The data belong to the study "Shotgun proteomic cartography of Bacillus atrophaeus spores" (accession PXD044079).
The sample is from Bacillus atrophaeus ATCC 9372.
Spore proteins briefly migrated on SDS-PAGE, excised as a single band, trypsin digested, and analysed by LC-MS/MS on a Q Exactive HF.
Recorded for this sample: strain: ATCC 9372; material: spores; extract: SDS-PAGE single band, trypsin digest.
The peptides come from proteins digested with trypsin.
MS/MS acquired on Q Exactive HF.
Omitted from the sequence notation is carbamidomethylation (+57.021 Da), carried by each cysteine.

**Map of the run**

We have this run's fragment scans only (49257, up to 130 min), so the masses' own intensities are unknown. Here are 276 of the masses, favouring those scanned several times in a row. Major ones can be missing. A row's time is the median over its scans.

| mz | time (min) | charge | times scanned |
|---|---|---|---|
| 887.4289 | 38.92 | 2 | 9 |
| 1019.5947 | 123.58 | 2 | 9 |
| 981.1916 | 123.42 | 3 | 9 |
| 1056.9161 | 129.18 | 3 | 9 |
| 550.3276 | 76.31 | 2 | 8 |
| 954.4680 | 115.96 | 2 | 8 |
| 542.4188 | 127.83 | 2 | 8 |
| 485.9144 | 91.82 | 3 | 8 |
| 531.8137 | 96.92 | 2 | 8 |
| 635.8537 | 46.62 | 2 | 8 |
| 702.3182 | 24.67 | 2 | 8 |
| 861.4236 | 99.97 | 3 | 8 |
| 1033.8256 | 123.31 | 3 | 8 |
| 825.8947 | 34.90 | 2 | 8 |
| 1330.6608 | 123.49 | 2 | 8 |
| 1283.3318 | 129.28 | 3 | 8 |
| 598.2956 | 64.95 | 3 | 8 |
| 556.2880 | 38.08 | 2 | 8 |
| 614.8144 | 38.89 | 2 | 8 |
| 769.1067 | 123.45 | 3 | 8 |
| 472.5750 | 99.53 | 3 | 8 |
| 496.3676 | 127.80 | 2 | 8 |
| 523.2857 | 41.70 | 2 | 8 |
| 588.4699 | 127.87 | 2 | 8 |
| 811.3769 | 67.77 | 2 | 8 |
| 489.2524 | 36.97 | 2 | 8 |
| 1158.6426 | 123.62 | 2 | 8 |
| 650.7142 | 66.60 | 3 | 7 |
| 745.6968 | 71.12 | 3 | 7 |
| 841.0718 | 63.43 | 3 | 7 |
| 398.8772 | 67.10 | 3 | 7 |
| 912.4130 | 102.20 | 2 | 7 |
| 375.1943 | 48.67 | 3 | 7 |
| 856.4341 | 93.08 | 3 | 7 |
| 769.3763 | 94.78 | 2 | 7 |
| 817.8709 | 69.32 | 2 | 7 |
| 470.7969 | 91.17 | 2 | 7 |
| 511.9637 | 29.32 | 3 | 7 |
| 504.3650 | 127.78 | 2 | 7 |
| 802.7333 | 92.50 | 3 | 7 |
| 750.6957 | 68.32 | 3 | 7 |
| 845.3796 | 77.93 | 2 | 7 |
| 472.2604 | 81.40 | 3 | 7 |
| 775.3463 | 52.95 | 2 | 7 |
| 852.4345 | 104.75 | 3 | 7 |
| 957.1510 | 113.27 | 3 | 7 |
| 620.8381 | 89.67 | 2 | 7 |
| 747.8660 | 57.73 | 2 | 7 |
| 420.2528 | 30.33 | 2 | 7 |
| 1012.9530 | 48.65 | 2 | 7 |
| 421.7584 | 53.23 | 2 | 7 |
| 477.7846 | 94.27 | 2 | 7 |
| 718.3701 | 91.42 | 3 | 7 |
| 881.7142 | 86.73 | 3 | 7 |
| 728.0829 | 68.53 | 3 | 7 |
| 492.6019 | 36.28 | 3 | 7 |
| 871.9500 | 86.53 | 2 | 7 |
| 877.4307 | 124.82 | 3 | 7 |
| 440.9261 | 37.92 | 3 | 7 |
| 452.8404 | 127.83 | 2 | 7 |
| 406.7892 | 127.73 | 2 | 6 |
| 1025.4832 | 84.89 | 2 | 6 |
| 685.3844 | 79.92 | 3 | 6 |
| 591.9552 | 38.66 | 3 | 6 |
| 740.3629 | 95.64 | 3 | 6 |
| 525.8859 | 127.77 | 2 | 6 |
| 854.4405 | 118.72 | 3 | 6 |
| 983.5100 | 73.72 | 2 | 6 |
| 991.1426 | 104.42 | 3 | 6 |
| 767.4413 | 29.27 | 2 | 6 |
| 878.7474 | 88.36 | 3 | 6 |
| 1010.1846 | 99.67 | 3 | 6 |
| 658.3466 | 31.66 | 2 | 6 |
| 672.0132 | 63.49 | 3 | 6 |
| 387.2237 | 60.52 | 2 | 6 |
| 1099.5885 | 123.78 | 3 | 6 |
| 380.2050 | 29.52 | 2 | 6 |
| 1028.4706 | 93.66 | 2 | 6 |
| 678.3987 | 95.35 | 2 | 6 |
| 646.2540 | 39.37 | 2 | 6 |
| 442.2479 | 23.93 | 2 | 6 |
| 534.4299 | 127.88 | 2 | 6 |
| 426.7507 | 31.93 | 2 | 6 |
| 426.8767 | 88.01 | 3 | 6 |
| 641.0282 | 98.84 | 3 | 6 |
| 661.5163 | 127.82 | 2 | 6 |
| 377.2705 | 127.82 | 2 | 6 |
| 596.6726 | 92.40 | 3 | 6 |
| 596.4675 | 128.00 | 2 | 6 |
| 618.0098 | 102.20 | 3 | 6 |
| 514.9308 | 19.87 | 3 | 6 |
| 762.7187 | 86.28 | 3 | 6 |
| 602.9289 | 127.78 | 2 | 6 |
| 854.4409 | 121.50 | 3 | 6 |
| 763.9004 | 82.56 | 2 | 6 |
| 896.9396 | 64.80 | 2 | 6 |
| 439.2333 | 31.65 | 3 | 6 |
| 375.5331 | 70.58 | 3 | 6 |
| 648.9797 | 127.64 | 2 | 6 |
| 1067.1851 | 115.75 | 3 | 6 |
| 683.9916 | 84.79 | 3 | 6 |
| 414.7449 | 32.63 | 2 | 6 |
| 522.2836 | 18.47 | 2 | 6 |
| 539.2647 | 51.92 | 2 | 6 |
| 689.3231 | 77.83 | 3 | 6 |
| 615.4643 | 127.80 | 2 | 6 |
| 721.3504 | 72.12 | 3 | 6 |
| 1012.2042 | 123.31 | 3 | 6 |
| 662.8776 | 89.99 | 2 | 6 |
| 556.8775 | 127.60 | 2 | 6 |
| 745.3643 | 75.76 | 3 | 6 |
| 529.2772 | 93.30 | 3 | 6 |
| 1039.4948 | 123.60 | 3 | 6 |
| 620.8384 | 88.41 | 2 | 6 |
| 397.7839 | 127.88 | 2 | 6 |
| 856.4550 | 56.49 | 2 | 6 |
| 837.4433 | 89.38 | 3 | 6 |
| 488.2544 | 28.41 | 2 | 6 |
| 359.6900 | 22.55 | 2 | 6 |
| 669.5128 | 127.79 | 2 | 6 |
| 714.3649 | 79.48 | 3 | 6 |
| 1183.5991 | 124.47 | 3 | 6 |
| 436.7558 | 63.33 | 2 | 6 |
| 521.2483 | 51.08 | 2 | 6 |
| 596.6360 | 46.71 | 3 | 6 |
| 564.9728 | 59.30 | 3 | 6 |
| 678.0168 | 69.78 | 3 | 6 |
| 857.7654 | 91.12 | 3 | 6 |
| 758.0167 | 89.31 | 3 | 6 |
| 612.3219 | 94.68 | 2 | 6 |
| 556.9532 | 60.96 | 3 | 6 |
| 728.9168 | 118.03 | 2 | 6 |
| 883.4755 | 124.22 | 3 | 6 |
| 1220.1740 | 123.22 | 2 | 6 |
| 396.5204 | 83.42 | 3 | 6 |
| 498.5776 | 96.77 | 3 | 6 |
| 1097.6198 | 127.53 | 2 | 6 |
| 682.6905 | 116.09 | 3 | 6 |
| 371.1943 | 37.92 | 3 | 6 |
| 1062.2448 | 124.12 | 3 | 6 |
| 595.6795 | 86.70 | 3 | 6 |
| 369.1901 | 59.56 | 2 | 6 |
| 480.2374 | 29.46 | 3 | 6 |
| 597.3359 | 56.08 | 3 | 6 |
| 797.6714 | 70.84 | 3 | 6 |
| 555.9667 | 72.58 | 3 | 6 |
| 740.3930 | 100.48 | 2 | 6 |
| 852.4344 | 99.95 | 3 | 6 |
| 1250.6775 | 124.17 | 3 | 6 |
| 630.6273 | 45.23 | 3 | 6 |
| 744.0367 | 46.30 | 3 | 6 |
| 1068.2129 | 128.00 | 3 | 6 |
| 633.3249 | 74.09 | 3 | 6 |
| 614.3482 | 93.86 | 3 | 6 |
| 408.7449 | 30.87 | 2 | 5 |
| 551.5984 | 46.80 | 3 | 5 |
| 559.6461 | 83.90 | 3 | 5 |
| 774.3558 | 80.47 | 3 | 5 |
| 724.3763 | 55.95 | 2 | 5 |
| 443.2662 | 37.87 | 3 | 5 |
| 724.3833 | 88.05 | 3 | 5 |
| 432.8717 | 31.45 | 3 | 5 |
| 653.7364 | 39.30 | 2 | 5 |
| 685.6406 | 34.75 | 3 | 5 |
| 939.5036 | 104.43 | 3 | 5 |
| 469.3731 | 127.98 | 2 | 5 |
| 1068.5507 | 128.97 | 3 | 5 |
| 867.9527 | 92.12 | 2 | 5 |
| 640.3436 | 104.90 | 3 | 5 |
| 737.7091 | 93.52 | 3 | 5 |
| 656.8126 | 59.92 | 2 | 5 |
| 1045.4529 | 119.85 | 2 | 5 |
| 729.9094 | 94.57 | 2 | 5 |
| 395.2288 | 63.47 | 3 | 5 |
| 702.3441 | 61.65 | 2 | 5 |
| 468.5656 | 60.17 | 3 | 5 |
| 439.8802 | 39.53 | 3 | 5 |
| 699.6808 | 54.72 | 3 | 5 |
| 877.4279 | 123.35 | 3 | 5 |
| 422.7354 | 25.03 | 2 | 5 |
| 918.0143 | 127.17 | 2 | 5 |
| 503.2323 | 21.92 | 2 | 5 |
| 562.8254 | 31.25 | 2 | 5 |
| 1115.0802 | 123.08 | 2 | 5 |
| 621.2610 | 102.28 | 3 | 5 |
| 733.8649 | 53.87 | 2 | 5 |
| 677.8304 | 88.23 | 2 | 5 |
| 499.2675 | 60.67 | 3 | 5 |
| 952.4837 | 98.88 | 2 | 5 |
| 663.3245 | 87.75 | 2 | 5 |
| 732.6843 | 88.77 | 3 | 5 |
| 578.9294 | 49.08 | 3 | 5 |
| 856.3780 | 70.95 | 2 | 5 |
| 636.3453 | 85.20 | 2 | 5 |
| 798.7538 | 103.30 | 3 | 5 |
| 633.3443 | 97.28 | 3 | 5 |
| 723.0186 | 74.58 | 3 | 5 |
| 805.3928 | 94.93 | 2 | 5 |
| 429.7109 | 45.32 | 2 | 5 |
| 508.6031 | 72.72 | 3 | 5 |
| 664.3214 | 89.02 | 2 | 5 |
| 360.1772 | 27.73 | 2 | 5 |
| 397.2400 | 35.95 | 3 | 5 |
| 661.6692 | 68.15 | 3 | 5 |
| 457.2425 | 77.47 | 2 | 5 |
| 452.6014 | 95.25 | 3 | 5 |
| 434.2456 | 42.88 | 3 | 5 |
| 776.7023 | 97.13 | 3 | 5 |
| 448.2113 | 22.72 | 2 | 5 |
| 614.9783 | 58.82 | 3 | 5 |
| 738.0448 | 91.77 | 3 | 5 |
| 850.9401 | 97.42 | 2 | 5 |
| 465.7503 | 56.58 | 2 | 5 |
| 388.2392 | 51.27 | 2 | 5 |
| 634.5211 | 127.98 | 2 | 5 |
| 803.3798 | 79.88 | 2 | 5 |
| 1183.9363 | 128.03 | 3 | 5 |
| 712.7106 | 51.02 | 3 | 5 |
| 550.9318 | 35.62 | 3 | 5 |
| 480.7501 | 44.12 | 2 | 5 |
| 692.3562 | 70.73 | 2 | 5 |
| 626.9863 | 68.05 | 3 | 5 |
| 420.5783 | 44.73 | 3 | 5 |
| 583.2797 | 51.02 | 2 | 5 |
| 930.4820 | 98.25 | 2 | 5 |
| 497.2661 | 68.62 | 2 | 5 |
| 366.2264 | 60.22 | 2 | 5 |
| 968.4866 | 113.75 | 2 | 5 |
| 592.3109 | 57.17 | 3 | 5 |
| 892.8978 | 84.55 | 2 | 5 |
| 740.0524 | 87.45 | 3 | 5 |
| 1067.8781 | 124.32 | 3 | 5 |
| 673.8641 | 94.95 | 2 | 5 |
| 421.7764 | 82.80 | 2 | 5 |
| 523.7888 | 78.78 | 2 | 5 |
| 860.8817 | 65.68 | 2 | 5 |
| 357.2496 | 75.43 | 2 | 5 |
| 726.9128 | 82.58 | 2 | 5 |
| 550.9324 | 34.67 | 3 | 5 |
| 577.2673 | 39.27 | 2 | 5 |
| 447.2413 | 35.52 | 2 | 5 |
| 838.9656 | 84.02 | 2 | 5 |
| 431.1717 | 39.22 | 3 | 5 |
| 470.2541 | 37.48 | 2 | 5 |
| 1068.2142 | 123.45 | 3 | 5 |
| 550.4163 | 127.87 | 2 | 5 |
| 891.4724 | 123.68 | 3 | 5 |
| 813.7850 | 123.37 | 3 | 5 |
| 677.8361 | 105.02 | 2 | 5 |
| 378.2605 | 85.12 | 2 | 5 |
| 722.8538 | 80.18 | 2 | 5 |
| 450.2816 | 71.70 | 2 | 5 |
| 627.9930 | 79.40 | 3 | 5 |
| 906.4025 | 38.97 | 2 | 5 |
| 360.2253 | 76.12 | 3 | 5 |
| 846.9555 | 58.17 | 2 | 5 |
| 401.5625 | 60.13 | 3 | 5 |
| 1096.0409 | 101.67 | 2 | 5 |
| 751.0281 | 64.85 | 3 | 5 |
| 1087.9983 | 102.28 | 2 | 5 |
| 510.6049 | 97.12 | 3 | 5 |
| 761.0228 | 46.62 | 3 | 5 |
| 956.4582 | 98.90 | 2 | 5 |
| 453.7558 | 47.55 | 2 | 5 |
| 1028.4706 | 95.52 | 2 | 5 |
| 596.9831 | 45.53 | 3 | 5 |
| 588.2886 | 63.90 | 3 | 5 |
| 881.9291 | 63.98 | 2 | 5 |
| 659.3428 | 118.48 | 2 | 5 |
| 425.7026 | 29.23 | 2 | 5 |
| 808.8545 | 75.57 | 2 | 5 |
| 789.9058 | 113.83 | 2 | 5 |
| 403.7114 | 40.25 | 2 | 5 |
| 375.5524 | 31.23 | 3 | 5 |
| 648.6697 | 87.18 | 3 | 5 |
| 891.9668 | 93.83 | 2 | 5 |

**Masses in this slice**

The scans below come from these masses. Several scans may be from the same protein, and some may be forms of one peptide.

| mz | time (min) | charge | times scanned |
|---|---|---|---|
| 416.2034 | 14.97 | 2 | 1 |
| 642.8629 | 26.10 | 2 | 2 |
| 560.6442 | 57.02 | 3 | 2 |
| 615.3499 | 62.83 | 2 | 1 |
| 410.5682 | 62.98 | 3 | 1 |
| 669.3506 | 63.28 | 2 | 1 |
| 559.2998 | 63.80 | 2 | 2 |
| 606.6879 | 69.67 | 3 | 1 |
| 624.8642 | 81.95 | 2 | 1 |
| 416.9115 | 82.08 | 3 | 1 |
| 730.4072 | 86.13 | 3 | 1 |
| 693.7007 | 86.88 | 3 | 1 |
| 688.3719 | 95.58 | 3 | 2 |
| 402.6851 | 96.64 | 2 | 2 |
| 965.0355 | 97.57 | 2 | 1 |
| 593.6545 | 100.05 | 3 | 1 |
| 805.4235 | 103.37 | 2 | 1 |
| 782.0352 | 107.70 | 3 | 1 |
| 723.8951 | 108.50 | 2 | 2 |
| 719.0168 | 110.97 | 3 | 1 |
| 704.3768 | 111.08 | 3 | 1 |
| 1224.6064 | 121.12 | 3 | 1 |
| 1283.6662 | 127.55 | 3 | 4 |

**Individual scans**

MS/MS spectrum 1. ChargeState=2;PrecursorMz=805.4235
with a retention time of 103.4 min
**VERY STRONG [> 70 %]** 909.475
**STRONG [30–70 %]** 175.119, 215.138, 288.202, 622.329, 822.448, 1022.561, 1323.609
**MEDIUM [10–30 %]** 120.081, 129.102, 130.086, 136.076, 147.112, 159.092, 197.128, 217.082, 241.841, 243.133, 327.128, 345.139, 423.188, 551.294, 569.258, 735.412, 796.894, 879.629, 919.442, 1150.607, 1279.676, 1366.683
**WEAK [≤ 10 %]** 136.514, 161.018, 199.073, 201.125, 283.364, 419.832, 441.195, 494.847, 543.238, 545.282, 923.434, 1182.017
Candidates:
1. ELSEQLSSLAGYGVR isolated at M+1 (prob. 0.90)
Ions assigned: y1 (175.119), y5 (551.294), y6 (622.329), y7 (735.412), y8 (822.448), y9 (909.475), y10 (1022.561), y11 (1150.607), y12 (1279.676), y13 (1366.683), b2 (243.133), b4-H2O (441.195), b5-H2O (569.258), a2 (215.138), LS internal (201.125), SE internal (217.082), SEQ-H2O internal (327.128), SEQ internal (345.139), imm(Y) (136.076)

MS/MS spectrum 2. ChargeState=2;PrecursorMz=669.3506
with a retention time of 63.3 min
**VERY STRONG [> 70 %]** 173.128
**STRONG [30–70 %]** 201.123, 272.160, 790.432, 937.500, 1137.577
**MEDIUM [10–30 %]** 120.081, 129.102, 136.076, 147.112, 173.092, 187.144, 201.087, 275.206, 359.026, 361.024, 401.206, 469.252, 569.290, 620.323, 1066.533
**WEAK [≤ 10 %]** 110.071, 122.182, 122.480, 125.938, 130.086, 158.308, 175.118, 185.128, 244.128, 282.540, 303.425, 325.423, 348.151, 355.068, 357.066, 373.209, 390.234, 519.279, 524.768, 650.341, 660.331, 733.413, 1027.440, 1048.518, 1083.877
Candidates:
1. SLAEFGLTEDKK (prob. 0.99)
Ions assigned: y1 (147.112), y2 (275.206), y3 (390.234), y4 (519.279), y5 (620.323), y6 (733.413), y7 (790.432), y8 (937.500), y8++ (469.252), y9 (1066.533), y10 (1137.577), y10++ (569.290), b2 (201.123), b3 (272.160), b4 (401.206), y1-H2O (129.102), y1-NH3 (130.086), y3-NH3 (373.209), y9-H2O (1048.518), y9-H2O++ (524.768), a2 (173.128), AE-CO internal (173.092), LA internal (185.128), AE internal (201.087), DK internal (244.128), imm(F) (120.081)

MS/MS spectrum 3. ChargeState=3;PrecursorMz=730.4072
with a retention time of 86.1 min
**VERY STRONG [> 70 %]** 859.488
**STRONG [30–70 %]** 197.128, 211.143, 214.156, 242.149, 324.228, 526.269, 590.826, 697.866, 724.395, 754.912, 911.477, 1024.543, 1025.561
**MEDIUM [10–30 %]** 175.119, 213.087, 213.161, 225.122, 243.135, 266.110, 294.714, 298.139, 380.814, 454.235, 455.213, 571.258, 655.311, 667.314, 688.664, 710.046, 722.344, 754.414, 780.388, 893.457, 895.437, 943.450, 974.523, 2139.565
Candidates:
1. QLETPLIVDGVIQKEHVDR (prob. 0.90)
Ions assigned: y1 (175.119), y4 (526.269), y5 (655.311), y7 (911.477), y8 (1024.543), y10++ (590.826), y12++ (697.866), y13++ (754.414), y15++ (859.488), y17++ (974.523), b2 (242.149), y7-H2O (893.457), b2-NH3 (225.122), b4-H2O (454.235), b4-NH3 (455.213), a2 (214.156), precursor-H2O+++ (724.395), PL internal (211.143), IV internal (213.161), LE internal (243.135), PLI internal (324.228), y13++ isotope (754.912)

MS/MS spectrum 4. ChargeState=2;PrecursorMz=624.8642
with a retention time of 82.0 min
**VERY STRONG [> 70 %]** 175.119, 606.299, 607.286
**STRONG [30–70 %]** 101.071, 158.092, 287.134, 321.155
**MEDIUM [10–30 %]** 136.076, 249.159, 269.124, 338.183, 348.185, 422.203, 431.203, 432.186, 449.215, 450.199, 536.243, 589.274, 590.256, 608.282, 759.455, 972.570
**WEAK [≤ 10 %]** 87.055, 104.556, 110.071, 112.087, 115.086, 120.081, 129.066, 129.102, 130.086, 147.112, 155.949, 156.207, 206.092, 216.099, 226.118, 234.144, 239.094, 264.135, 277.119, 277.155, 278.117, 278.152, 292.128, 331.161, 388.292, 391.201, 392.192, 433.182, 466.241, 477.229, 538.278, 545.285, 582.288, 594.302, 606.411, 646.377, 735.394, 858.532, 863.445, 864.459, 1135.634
Candidates:
1. LYNVLEELKK (prob. 0.90)
Ions assigned: y1 (147.112), y3 (388.292), y5 (646.377), y6 (759.455), y7 (858.532), y8 (972.570), y9 (1135.634), b2 (277.155), b3 (391.201), y1-H2O (129.102), y1-NH3 (130.086), a2 (249.159), imm(N) (87.055), imm(Y) (136.076)

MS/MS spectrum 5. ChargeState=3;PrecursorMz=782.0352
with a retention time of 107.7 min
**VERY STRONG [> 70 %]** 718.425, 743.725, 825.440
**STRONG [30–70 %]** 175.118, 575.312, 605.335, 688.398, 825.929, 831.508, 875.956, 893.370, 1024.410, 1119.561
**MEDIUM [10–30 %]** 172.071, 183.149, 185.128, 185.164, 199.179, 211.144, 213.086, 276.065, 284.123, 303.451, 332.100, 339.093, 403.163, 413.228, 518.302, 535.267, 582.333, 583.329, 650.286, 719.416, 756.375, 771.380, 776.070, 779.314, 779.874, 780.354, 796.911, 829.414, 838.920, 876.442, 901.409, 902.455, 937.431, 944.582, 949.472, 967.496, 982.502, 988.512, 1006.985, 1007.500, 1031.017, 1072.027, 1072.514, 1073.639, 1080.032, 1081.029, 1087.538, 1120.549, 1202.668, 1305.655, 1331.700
Candidates:
1. GNCDFTGNFEEELILSAGSKR (prob. 0.99)
Ions assigned: y1 (175.118), y5 (518.302), y6 (605.335), y7 (718.425), y8 (831.508), y9 (944.582), y10 (1073.639), y11 (1202.668), y12 (1331.700), y14++ (796.911), y15++ (825.440), y16++ (875.956), y17++ (949.472), y18++ (1006.985), b2 (172.071), b3 (332.100)

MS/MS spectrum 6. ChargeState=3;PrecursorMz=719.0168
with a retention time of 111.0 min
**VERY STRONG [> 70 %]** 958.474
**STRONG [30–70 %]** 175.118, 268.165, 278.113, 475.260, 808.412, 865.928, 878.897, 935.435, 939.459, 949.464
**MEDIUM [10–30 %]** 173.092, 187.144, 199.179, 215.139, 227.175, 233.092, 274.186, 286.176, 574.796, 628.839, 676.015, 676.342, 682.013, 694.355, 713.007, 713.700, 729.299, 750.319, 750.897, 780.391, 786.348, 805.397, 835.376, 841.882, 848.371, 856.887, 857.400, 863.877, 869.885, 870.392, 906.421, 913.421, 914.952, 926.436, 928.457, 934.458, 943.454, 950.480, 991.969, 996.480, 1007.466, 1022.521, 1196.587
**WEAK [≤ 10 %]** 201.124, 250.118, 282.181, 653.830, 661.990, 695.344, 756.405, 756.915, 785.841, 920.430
Candidates:
1. YNFDDLMVQLRENNIDR (prob. 0.90)
Ions assigned: y1 (175.118), y10++ (628.839), y11++ (694.355), y12++ (750.897), y13++ (808.412), y14++ (865.928), y15++ (939.459), y16++ (996.480), b2 (278.113), a2 (250.118), precursor-H2O+++ (713.007)

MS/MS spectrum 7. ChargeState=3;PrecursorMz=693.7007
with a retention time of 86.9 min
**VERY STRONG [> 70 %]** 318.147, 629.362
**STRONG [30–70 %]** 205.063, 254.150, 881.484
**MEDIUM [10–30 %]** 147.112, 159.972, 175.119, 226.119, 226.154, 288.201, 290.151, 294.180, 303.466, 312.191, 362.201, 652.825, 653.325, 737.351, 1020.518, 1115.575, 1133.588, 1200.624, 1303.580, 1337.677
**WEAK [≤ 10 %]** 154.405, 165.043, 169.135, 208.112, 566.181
Candidates:
1. M(ox)GIPTIIHEQNSLPGITNK (prob. 0.90)
Ions assigned: y1 (147.112), y3 (362.201), y6 (629.362), y11 (1200.624), y16++ (881.484), b2 (205.063), b3 (318.147), b12 (1337.677), b3-CH4SO (254.150), a3 (290.151), IPT-H2O internal (294.180), IPT internal (312.191)

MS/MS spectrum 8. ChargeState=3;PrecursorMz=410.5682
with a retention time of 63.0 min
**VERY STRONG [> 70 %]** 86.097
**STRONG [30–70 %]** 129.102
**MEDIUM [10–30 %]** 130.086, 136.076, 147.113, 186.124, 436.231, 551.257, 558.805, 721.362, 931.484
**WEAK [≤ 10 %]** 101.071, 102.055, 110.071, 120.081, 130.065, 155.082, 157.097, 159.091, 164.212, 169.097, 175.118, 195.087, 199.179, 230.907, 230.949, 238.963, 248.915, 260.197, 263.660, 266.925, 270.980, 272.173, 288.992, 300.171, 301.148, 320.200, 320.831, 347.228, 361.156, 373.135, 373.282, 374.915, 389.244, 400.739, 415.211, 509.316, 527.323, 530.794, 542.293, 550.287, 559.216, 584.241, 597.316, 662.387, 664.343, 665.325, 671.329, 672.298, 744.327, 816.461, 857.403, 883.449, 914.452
Candidates:
1. IGKDEQWLIK (prob. 0.99)
Ions assigned: y1 (147.113), y2 (260.197), y3 (373.282), y6 (816.461), y7 (931.484), y9++ (558.805), b6 (671.329), b7 (857.403), b9++ (542.293), y1-H2O (129.102), y1-NH3 (130.086), y7-NH3 (914.452), y9-NH3++ (550.287), GK internal (186.124), WL-CO internal (272.173), WL internal (300.171), GKD internal (301.148), DEQ internal (373.135), DEQW internal (559.216), imm(L/I) (86.097), imm(Q) (101.071), imm(E) (102.055), imm(W) (159.091)

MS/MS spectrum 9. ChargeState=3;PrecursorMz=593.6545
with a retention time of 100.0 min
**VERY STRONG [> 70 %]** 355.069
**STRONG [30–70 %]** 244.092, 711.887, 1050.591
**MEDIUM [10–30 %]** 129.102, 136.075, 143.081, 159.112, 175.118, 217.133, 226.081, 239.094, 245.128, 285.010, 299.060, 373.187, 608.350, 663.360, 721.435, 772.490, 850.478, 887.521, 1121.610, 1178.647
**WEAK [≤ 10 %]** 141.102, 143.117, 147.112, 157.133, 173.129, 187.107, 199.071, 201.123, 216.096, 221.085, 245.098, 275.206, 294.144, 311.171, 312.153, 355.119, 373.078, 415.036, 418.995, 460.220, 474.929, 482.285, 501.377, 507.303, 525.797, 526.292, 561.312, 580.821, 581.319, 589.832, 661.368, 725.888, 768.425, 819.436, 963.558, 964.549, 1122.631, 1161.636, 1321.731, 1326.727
Candidates:
1. ENIPFQSIEITGFKR (prob. 0.99)
Ions assigned: y1 (175.118), y4 (507.303), y5 (608.350), y6 (721.435), y7 (850.478), y8 (963.558), y8++ (482.285), y9 (1050.591), y9++ (525.797), y10 (1178.647), y10++ (589.832), y11++ (663.360), y12++ (711.887), y12+++ (474.929), y13++ (768.425), b2 (244.092), y3-NH3++ (217.133), y10-H2O++ (580.821), y10-NH3++ (581.319), b2-H2O (226.081), a2 (216.096), PFQ internal (373.187), PFQS internal (460.220)

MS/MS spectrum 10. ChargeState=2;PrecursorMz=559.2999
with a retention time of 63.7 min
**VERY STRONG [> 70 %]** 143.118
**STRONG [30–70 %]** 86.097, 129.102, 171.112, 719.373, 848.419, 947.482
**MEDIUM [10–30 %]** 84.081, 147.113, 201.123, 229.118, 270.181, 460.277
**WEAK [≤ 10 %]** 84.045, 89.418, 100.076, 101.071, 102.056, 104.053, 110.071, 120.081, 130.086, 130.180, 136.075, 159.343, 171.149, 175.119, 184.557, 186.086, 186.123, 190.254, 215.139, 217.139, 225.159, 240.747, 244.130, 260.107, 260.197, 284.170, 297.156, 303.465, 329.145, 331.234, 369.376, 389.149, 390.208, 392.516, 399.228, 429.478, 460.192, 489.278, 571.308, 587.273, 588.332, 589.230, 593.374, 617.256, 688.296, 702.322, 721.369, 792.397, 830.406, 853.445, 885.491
Candidates:
1. AVVEMQEALK (prob. 0.99)
Ions assigned: y1 (147.113), y2 (260.197), y3 (331.234), y4 (460.277), y5 (588.332), y6 (719.373), y7 (848.419), y8 (947.482), b2 (171.112), b3 (270.181), b4 (399.228), y1-H2O (129.102), y1-NH3 (130.086), y5-NH3 (571.308), y7-H2O (830.406), a2 (143.118), VE-CO internal (201.123), VE internal (229.118), MQ internal (260.107), QEA internal (329.145), EMQ internal (389.149), imm(E-H2O) (84.045), imm(K-NH3) (84.081), imm(L/I) (86.097), imm(Q) (101.071), imm(E) (102.056), imm(M) (104.053)

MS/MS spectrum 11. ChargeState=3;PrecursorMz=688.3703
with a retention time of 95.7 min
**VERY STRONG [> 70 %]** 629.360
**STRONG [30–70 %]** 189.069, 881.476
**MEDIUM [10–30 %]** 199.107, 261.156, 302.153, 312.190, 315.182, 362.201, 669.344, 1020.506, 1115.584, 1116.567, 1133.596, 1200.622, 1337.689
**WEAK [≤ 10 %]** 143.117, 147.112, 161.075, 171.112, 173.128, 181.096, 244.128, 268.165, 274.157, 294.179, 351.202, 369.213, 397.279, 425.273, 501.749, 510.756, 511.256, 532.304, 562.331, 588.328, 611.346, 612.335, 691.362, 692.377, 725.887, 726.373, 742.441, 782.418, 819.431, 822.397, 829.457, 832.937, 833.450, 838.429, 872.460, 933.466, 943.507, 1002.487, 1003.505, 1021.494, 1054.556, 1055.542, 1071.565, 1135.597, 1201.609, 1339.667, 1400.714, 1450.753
Compared with scan 7, this peptide measures about 15.99 Da lighter. The peaks in common include that scan's y1, y3, y6, y11 and y16++. Shifted by that mass: scan 7's b2 to 189.069, b3 to 302.153.
Candidates:
1. MGIPTIIHEQNSLPGITNK (prob. 0.99)
Ions assigned: y1 (147.112), y2 (261.156), y3 (362.201), y5 (532.304), y6 (629.360), y6++ (315.182), y7 (742.441), y8 (829.457), y9 (943.507), y10 (1071.565), y11 (1200.622), y12 (1337.689), y12++ (669.344), y13 (1450.753), y13++ (725.887), y14++ (782.418), y15++ (832.937), y16++ (881.476), b2 (189.069), b3 (302.153), y2-NH3 (244.128), y6-H2O (611.346), y6-NH3 (612.335), y10-NH3 (1054.556), y16-H2O++ (872.460), a2 (161.075), a3 (274.157), GI-CO internal (143.117), GI internal (171.112), PT-H2O internal (181.096), PT internal (199.107), GIP internal (268.165), IPT-H2O internal (294.179), IPT internal (312.190), GIPT internal (369.213), IPTI internal (425.273), PTIIH internal (562.331)

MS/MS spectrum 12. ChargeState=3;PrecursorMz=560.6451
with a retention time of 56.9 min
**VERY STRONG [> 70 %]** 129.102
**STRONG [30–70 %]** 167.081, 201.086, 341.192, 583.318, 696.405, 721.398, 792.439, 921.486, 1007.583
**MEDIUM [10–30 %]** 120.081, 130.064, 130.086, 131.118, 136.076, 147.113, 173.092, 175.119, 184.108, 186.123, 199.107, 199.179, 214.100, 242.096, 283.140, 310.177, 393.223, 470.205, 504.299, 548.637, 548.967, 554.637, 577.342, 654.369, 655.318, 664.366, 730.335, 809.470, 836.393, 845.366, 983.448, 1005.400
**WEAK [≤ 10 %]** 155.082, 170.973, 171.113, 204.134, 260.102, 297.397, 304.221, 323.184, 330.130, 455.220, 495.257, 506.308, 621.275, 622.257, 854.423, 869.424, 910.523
Candidates:
1. QMLDGKPTIIIEHGK (prob. 0.99)
Ions assigned: y1 (147.113), y2 (204.134), y3 (341.192), y5 (583.318), y6 (696.405), y8 (910.523), y9 (1007.583), y9++ (504.299), y12++ (654.369), b2 (260.102), y1-H2O (129.102), y1-NH3 (130.086), y2-H2O (186.123), y3-H2O (323.184), b2-H2O (242.096), b4-H2O (470.205), b6-H2O (655.318), b8-NH3 (854.423), precursor-H2O+++ (554.637)
Likely interfering peptide: AEEAGSAIAFR (2+, m/z 561.28): y1 (175.119), b2 (201.086), b3 (330.130), y3 (393.223), y4 (506.308), y5 (577.342), y7 (721.398), y8 (792.439)

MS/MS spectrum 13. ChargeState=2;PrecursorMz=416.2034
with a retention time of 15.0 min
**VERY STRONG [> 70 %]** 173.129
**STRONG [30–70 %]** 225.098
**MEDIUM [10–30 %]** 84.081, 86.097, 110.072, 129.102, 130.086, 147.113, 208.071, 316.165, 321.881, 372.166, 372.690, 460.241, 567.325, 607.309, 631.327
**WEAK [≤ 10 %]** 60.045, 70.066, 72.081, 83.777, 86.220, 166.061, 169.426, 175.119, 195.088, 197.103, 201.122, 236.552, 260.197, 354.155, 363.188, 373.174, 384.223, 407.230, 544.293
Candidates:
1. SHFPSEK (prob. 0.99)
Ions assigned: y1 (147.113), y3 (363.188), y4 (460.241), y5 (607.309), y6++ (372.690), b2 (225.098), b3 (372.166), y1-H2O (129.102), y1-NH3 (130.086), b3-H2O (354.155), a1 (60.045), a2 (197.103), imm(P) (70.066), imm(K-NH3) (84.081), imm(H) (110.072)

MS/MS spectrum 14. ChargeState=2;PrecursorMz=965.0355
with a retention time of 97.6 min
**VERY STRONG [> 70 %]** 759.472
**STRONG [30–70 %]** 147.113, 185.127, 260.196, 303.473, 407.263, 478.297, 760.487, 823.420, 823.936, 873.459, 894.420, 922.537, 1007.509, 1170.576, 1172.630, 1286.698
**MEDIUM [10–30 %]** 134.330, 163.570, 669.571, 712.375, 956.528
Candidates:
1. IAVSGGGTGGHIYPALAFIK (prob. 0.90)
Ions assigned: y1 (147.113), y2 (260.196), y3 (407.263), y4 (478.297), y7 (759.472), y8 (922.537), y12 (1286.698), y17++ (823.420), b2 (185.127), b11 (894.420), b12 (1007.509), b13 (1170.576), precursor-NH3++ (956.528)

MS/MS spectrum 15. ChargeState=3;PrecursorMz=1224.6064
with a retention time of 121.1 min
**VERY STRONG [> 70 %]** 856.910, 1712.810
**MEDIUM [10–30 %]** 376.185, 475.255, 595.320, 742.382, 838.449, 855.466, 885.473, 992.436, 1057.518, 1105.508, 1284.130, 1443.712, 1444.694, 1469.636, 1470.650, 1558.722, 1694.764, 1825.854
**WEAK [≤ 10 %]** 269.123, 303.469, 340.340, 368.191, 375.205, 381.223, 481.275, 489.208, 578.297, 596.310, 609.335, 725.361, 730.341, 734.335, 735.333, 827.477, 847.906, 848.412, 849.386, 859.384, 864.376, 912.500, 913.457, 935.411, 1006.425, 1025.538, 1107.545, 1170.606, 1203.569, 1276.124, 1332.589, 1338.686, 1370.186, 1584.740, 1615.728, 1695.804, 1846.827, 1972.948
Candidates: no confident match

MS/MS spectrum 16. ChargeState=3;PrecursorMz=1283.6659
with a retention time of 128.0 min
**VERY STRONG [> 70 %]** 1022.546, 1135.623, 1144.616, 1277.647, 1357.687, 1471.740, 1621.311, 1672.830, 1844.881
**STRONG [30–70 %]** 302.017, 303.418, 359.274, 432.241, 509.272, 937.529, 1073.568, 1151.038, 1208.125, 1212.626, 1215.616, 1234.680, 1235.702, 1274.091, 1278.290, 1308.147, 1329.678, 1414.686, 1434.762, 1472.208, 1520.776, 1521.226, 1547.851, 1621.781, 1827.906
Candidates: unassigned

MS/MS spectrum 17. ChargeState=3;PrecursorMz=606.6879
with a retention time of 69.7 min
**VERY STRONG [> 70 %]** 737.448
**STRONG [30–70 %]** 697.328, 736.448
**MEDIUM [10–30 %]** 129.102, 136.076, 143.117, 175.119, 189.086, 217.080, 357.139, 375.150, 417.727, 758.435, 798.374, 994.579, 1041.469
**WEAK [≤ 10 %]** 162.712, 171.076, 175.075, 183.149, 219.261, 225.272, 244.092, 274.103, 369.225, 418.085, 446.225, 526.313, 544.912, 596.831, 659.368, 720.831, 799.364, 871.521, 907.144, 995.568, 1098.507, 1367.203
Candidates:
1. HKQLETPLIVDGVIQK (prob. 0.90)
Ions assigned: y6 (659.368), y7 (758.435), y8 (871.521), b7++ (417.727), y1-H2O (129.102)

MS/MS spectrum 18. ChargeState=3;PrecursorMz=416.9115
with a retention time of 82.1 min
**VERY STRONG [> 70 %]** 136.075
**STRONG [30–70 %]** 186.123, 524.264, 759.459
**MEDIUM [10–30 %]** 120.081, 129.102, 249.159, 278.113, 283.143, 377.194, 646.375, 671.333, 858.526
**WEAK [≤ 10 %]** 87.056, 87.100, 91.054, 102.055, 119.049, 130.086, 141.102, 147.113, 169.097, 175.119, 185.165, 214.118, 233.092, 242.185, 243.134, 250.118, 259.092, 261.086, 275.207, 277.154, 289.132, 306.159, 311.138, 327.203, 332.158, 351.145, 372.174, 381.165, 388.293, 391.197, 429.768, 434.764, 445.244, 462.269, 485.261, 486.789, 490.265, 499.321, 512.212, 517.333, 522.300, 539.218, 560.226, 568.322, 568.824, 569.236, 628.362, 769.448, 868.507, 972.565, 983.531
The same neutral mass as scan 4, in a different charge state and at about the same time. Recurring here: scan 4's b2, b3, y1, y3, y5, y6, y7 and y8.
Candidates:
1. LYNVLEELKK (prob. 0.99)
Ions assigned: y1 (147.113), y2 (275.207), y3 (388.293), y4 (517.333), y5 (646.375), y6 (759.459), y7 (858.526), y7++ (429.768), y8 (972.565), y8++ (486.789), y9++ (568.322), b2 (277.154), b3 (391.197), b4 (490.265), y1-H2O (129.102), y1-NH3 (130.086), y4-H2O (499.321), y5-H2O (628.362), a2 (249.159), a4 (462.269), NV-CO internal (186.123), NV internal (214.118), LK internal (242.185), LE internal (243.134), YN-CO internal (250.118), EE internal (259.092), YN internal (278.113), NVL internal (327.203), LEE internal (372.174), LEEL internal (485.261), imm(N) (87.056), imm(E) (102.055), imm(Y) (136.075), y9++ isotope (568.824)

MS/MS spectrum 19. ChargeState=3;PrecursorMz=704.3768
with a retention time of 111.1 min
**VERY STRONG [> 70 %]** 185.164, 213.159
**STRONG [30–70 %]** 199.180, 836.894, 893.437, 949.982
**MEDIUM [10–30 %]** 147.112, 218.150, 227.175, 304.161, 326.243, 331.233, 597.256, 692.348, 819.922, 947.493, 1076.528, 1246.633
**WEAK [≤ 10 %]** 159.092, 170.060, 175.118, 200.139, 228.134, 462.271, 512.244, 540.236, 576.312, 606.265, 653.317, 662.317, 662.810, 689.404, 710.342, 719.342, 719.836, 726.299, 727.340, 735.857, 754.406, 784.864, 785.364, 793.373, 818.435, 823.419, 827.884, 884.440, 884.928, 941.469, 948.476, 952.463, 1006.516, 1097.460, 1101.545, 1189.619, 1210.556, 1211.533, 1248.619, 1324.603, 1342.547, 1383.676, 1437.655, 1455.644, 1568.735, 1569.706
Candidates:
1. VLIISDSHGLEEELNMIAK (prob. 0.99)
Ions assigned: y1 (147.112), y2 (218.150), y3 (331.233), y4 (462.271), y5 (576.312), y6 (689.404), y7 (818.435), y8 (947.493), y9 (1076.528), y10 (1189.619), y11 (1246.633), y12 (1383.676), y12++ (692.348), y13++ (735.857), y14++ (793.373), y15++ (836.894), y16++ (893.437), y17++ (949.982), y18++ (1006.516), b2 (213.159), b3 (326.243), y2-H2O (200.139), y13-NH3++ (727.340), y14-NH3 (1568.735), y14-NH3++ (784.864), y15-H2O++ (827.884), y16-H2O++ (884.440), y16-NH3++ (884.928), y17-NH3++ (941.469), a2 (185.164), LI-CO internal (199.180), LI internal (227.175), LN internal (228.134), y14-NH3++ isotope (785.364)

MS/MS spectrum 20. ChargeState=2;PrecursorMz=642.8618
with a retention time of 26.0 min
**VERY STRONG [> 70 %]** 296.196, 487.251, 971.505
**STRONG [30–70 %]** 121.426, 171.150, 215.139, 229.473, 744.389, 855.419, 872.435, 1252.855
Candidates:
1. LTVVQKEPNEK (prob. 0.99)
Ions assigned: y4 (487.251), y6 (744.389), y8 (971.505), b2 (215.139), y7-NH3 (855.419), b3-H2O (296.196)

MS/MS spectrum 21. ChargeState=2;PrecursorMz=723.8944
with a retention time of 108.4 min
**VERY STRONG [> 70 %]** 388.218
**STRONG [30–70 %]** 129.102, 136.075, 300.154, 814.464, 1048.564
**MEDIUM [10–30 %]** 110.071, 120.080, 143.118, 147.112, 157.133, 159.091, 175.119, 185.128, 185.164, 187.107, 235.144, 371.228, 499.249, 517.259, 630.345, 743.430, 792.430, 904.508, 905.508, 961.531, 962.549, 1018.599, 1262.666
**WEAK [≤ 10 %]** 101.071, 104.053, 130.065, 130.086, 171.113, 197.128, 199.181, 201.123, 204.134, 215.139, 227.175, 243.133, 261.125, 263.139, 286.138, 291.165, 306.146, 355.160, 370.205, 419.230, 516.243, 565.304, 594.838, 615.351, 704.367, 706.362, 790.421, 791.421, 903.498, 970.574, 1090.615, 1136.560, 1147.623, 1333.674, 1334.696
Candidates:
1. IADVSFAILEPSGK (prob. 0.99)
Ions assigned: y1 (147.112), y2 (204.134), y3 (291.165), y4 (388.218), y5 (517.259), y6 (630.345), y7 (743.430), y8 (814.464), y9 (961.531), y10 (1048.564), y11 (1147.623), y12 (1262.666), b2 (185.128), b3 (300.154), y1-H2O (129.102), y1-NH3 (130.086), y2-NH3 (187.107), y4-H2O (370.205), y5-H2O (499.249), a2 (157.133), IL-CO internal (199.181), LE-CO internal (215.139), IL internal (227.175), LE internal (243.133), ADV internal (286.138), SFA internal (306.146), SFAI internal (419.230), imm(F) (120.080)

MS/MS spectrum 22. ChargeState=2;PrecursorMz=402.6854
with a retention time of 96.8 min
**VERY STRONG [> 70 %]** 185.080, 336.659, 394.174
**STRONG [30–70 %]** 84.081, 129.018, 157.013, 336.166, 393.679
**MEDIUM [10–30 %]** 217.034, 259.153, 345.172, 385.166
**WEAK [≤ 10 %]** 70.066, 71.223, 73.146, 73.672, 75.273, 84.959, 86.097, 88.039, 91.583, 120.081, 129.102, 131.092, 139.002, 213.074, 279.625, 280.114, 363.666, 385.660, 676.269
Candidates: no confident match

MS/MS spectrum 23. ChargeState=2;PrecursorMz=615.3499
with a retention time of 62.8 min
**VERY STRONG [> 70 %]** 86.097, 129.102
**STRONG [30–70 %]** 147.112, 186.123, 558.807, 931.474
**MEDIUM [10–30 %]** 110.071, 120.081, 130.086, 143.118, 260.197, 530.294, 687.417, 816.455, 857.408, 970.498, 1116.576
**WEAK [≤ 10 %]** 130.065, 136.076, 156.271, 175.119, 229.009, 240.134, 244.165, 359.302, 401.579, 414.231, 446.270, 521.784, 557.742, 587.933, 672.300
Same neutral mass as scan 8, in a different charge state and at about the same time. Shared peaks include that scan's b7, y1, y2, y6, y7 and y9++.
Candidates:
1. IGKDEQWLIK (prob. 0.99)
Ions assigned: y1 (147.112), y2 (260.197), y5 (687.417), y6 (816.455), y7 (931.474), y8++ (530.294), y9++ (558.807), b4 (414.231), b7 (857.408), b8 (970.498), y1-H2O (129.102), y1-NH3 (130.086), y8-NH3++ (521.784), a2 (143.118), GK internal (186.123), imm(L/I) (86.097)

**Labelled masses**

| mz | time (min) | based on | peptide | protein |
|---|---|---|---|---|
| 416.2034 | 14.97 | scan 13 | SHFPSEK | murG |
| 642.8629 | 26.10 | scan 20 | LTVVQKEPNEK | YrbG (A0ABM5LZH8) |
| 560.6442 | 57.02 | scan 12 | QMLDGKPTIIIEHGK | YrbG (A0ABM5LZH8) |
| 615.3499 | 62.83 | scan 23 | IGKDEQWLIK | YrbG (A0ABM5LZH8) |
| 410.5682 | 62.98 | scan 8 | IGKDEQWLIK | YrbG (A0ABM5LZH8) |
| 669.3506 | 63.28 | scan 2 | SLAEFGLTEDKK | murG |
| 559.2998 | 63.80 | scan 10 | AVVEMQEALK | murG |
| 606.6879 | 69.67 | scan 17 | HKQLETPLIVDGVIQK | YrbG (A0ABM5LZH8) |
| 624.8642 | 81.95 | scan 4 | LYNVLEELKK | murG |
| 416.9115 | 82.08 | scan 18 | LYNVLEELKK | murG |
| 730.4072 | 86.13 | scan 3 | QLETPLIVDGVIQKEHVDR | YrbG (A0ABM5LZH8) |
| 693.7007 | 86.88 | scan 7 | M(ox)GIPTIIHEQNSLPGITNK | murG |
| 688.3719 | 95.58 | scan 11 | MGIPTIIHEQNSLPGITNK | murG |
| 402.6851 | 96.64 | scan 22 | unassigned | - |
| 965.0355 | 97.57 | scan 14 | IAVSGGGTGGHIYPALAFIK | murG |
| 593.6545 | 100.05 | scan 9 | ENIPFQSIEITGFKR | murG |
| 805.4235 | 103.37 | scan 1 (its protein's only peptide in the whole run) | ELSEQLSSLAGYGVR isolated at M+1 | Bacillibactin trilactone hydrolase (A0ABM5M0L6) (rests on one peptide) |
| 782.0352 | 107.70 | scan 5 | GNCDFTGNFEEELILSAGSKR | Phosphoesterase (A0ABM5LZI2) |
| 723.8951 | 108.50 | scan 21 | IADVSFAILEPSGK | YrbG (A0ABM5LZH8) |
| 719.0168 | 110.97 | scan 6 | YNFDDLMVQLRENNIDR | YrbG (A0ABM5LZH8) |
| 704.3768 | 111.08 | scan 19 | VLIISDSHGLEEELNMIAK | Phosphoesterase (A0ABM5LZI2) |
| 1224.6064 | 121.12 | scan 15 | unassigned | - |
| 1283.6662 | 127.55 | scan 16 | unassigned | - |

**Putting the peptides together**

- Scans 2, 4, 7, 9, 10, 11, 13, 14 and 18: 7 peptides of UDP-N-acetylglucosamine--N-acetylmuramyl-(pentapeptide) pyrophosphoryl-undecaprenol N-acetylglucosamine transferase (murG, A0ABM5LW61). These scans cover residues 3-22, 50-64, 114-132, 150-156, 176-187, 204-213 and 355-364 of its 364 residues.
- Scans 3, 6, 8, 12, 17, 20, 21 and 23: 7 peptides of YrbG (BATR1942_11570, A0ABM5LZH8). These scans cover residues 88-102 and 113-185 of its 219 residues.
- Scans 5 and 19: 2 peptides of Phosphoesterase (BATR1942_11940, A0ABM5LZI2). These scans cover residues 3-21 and 53-73 of its 171 residues.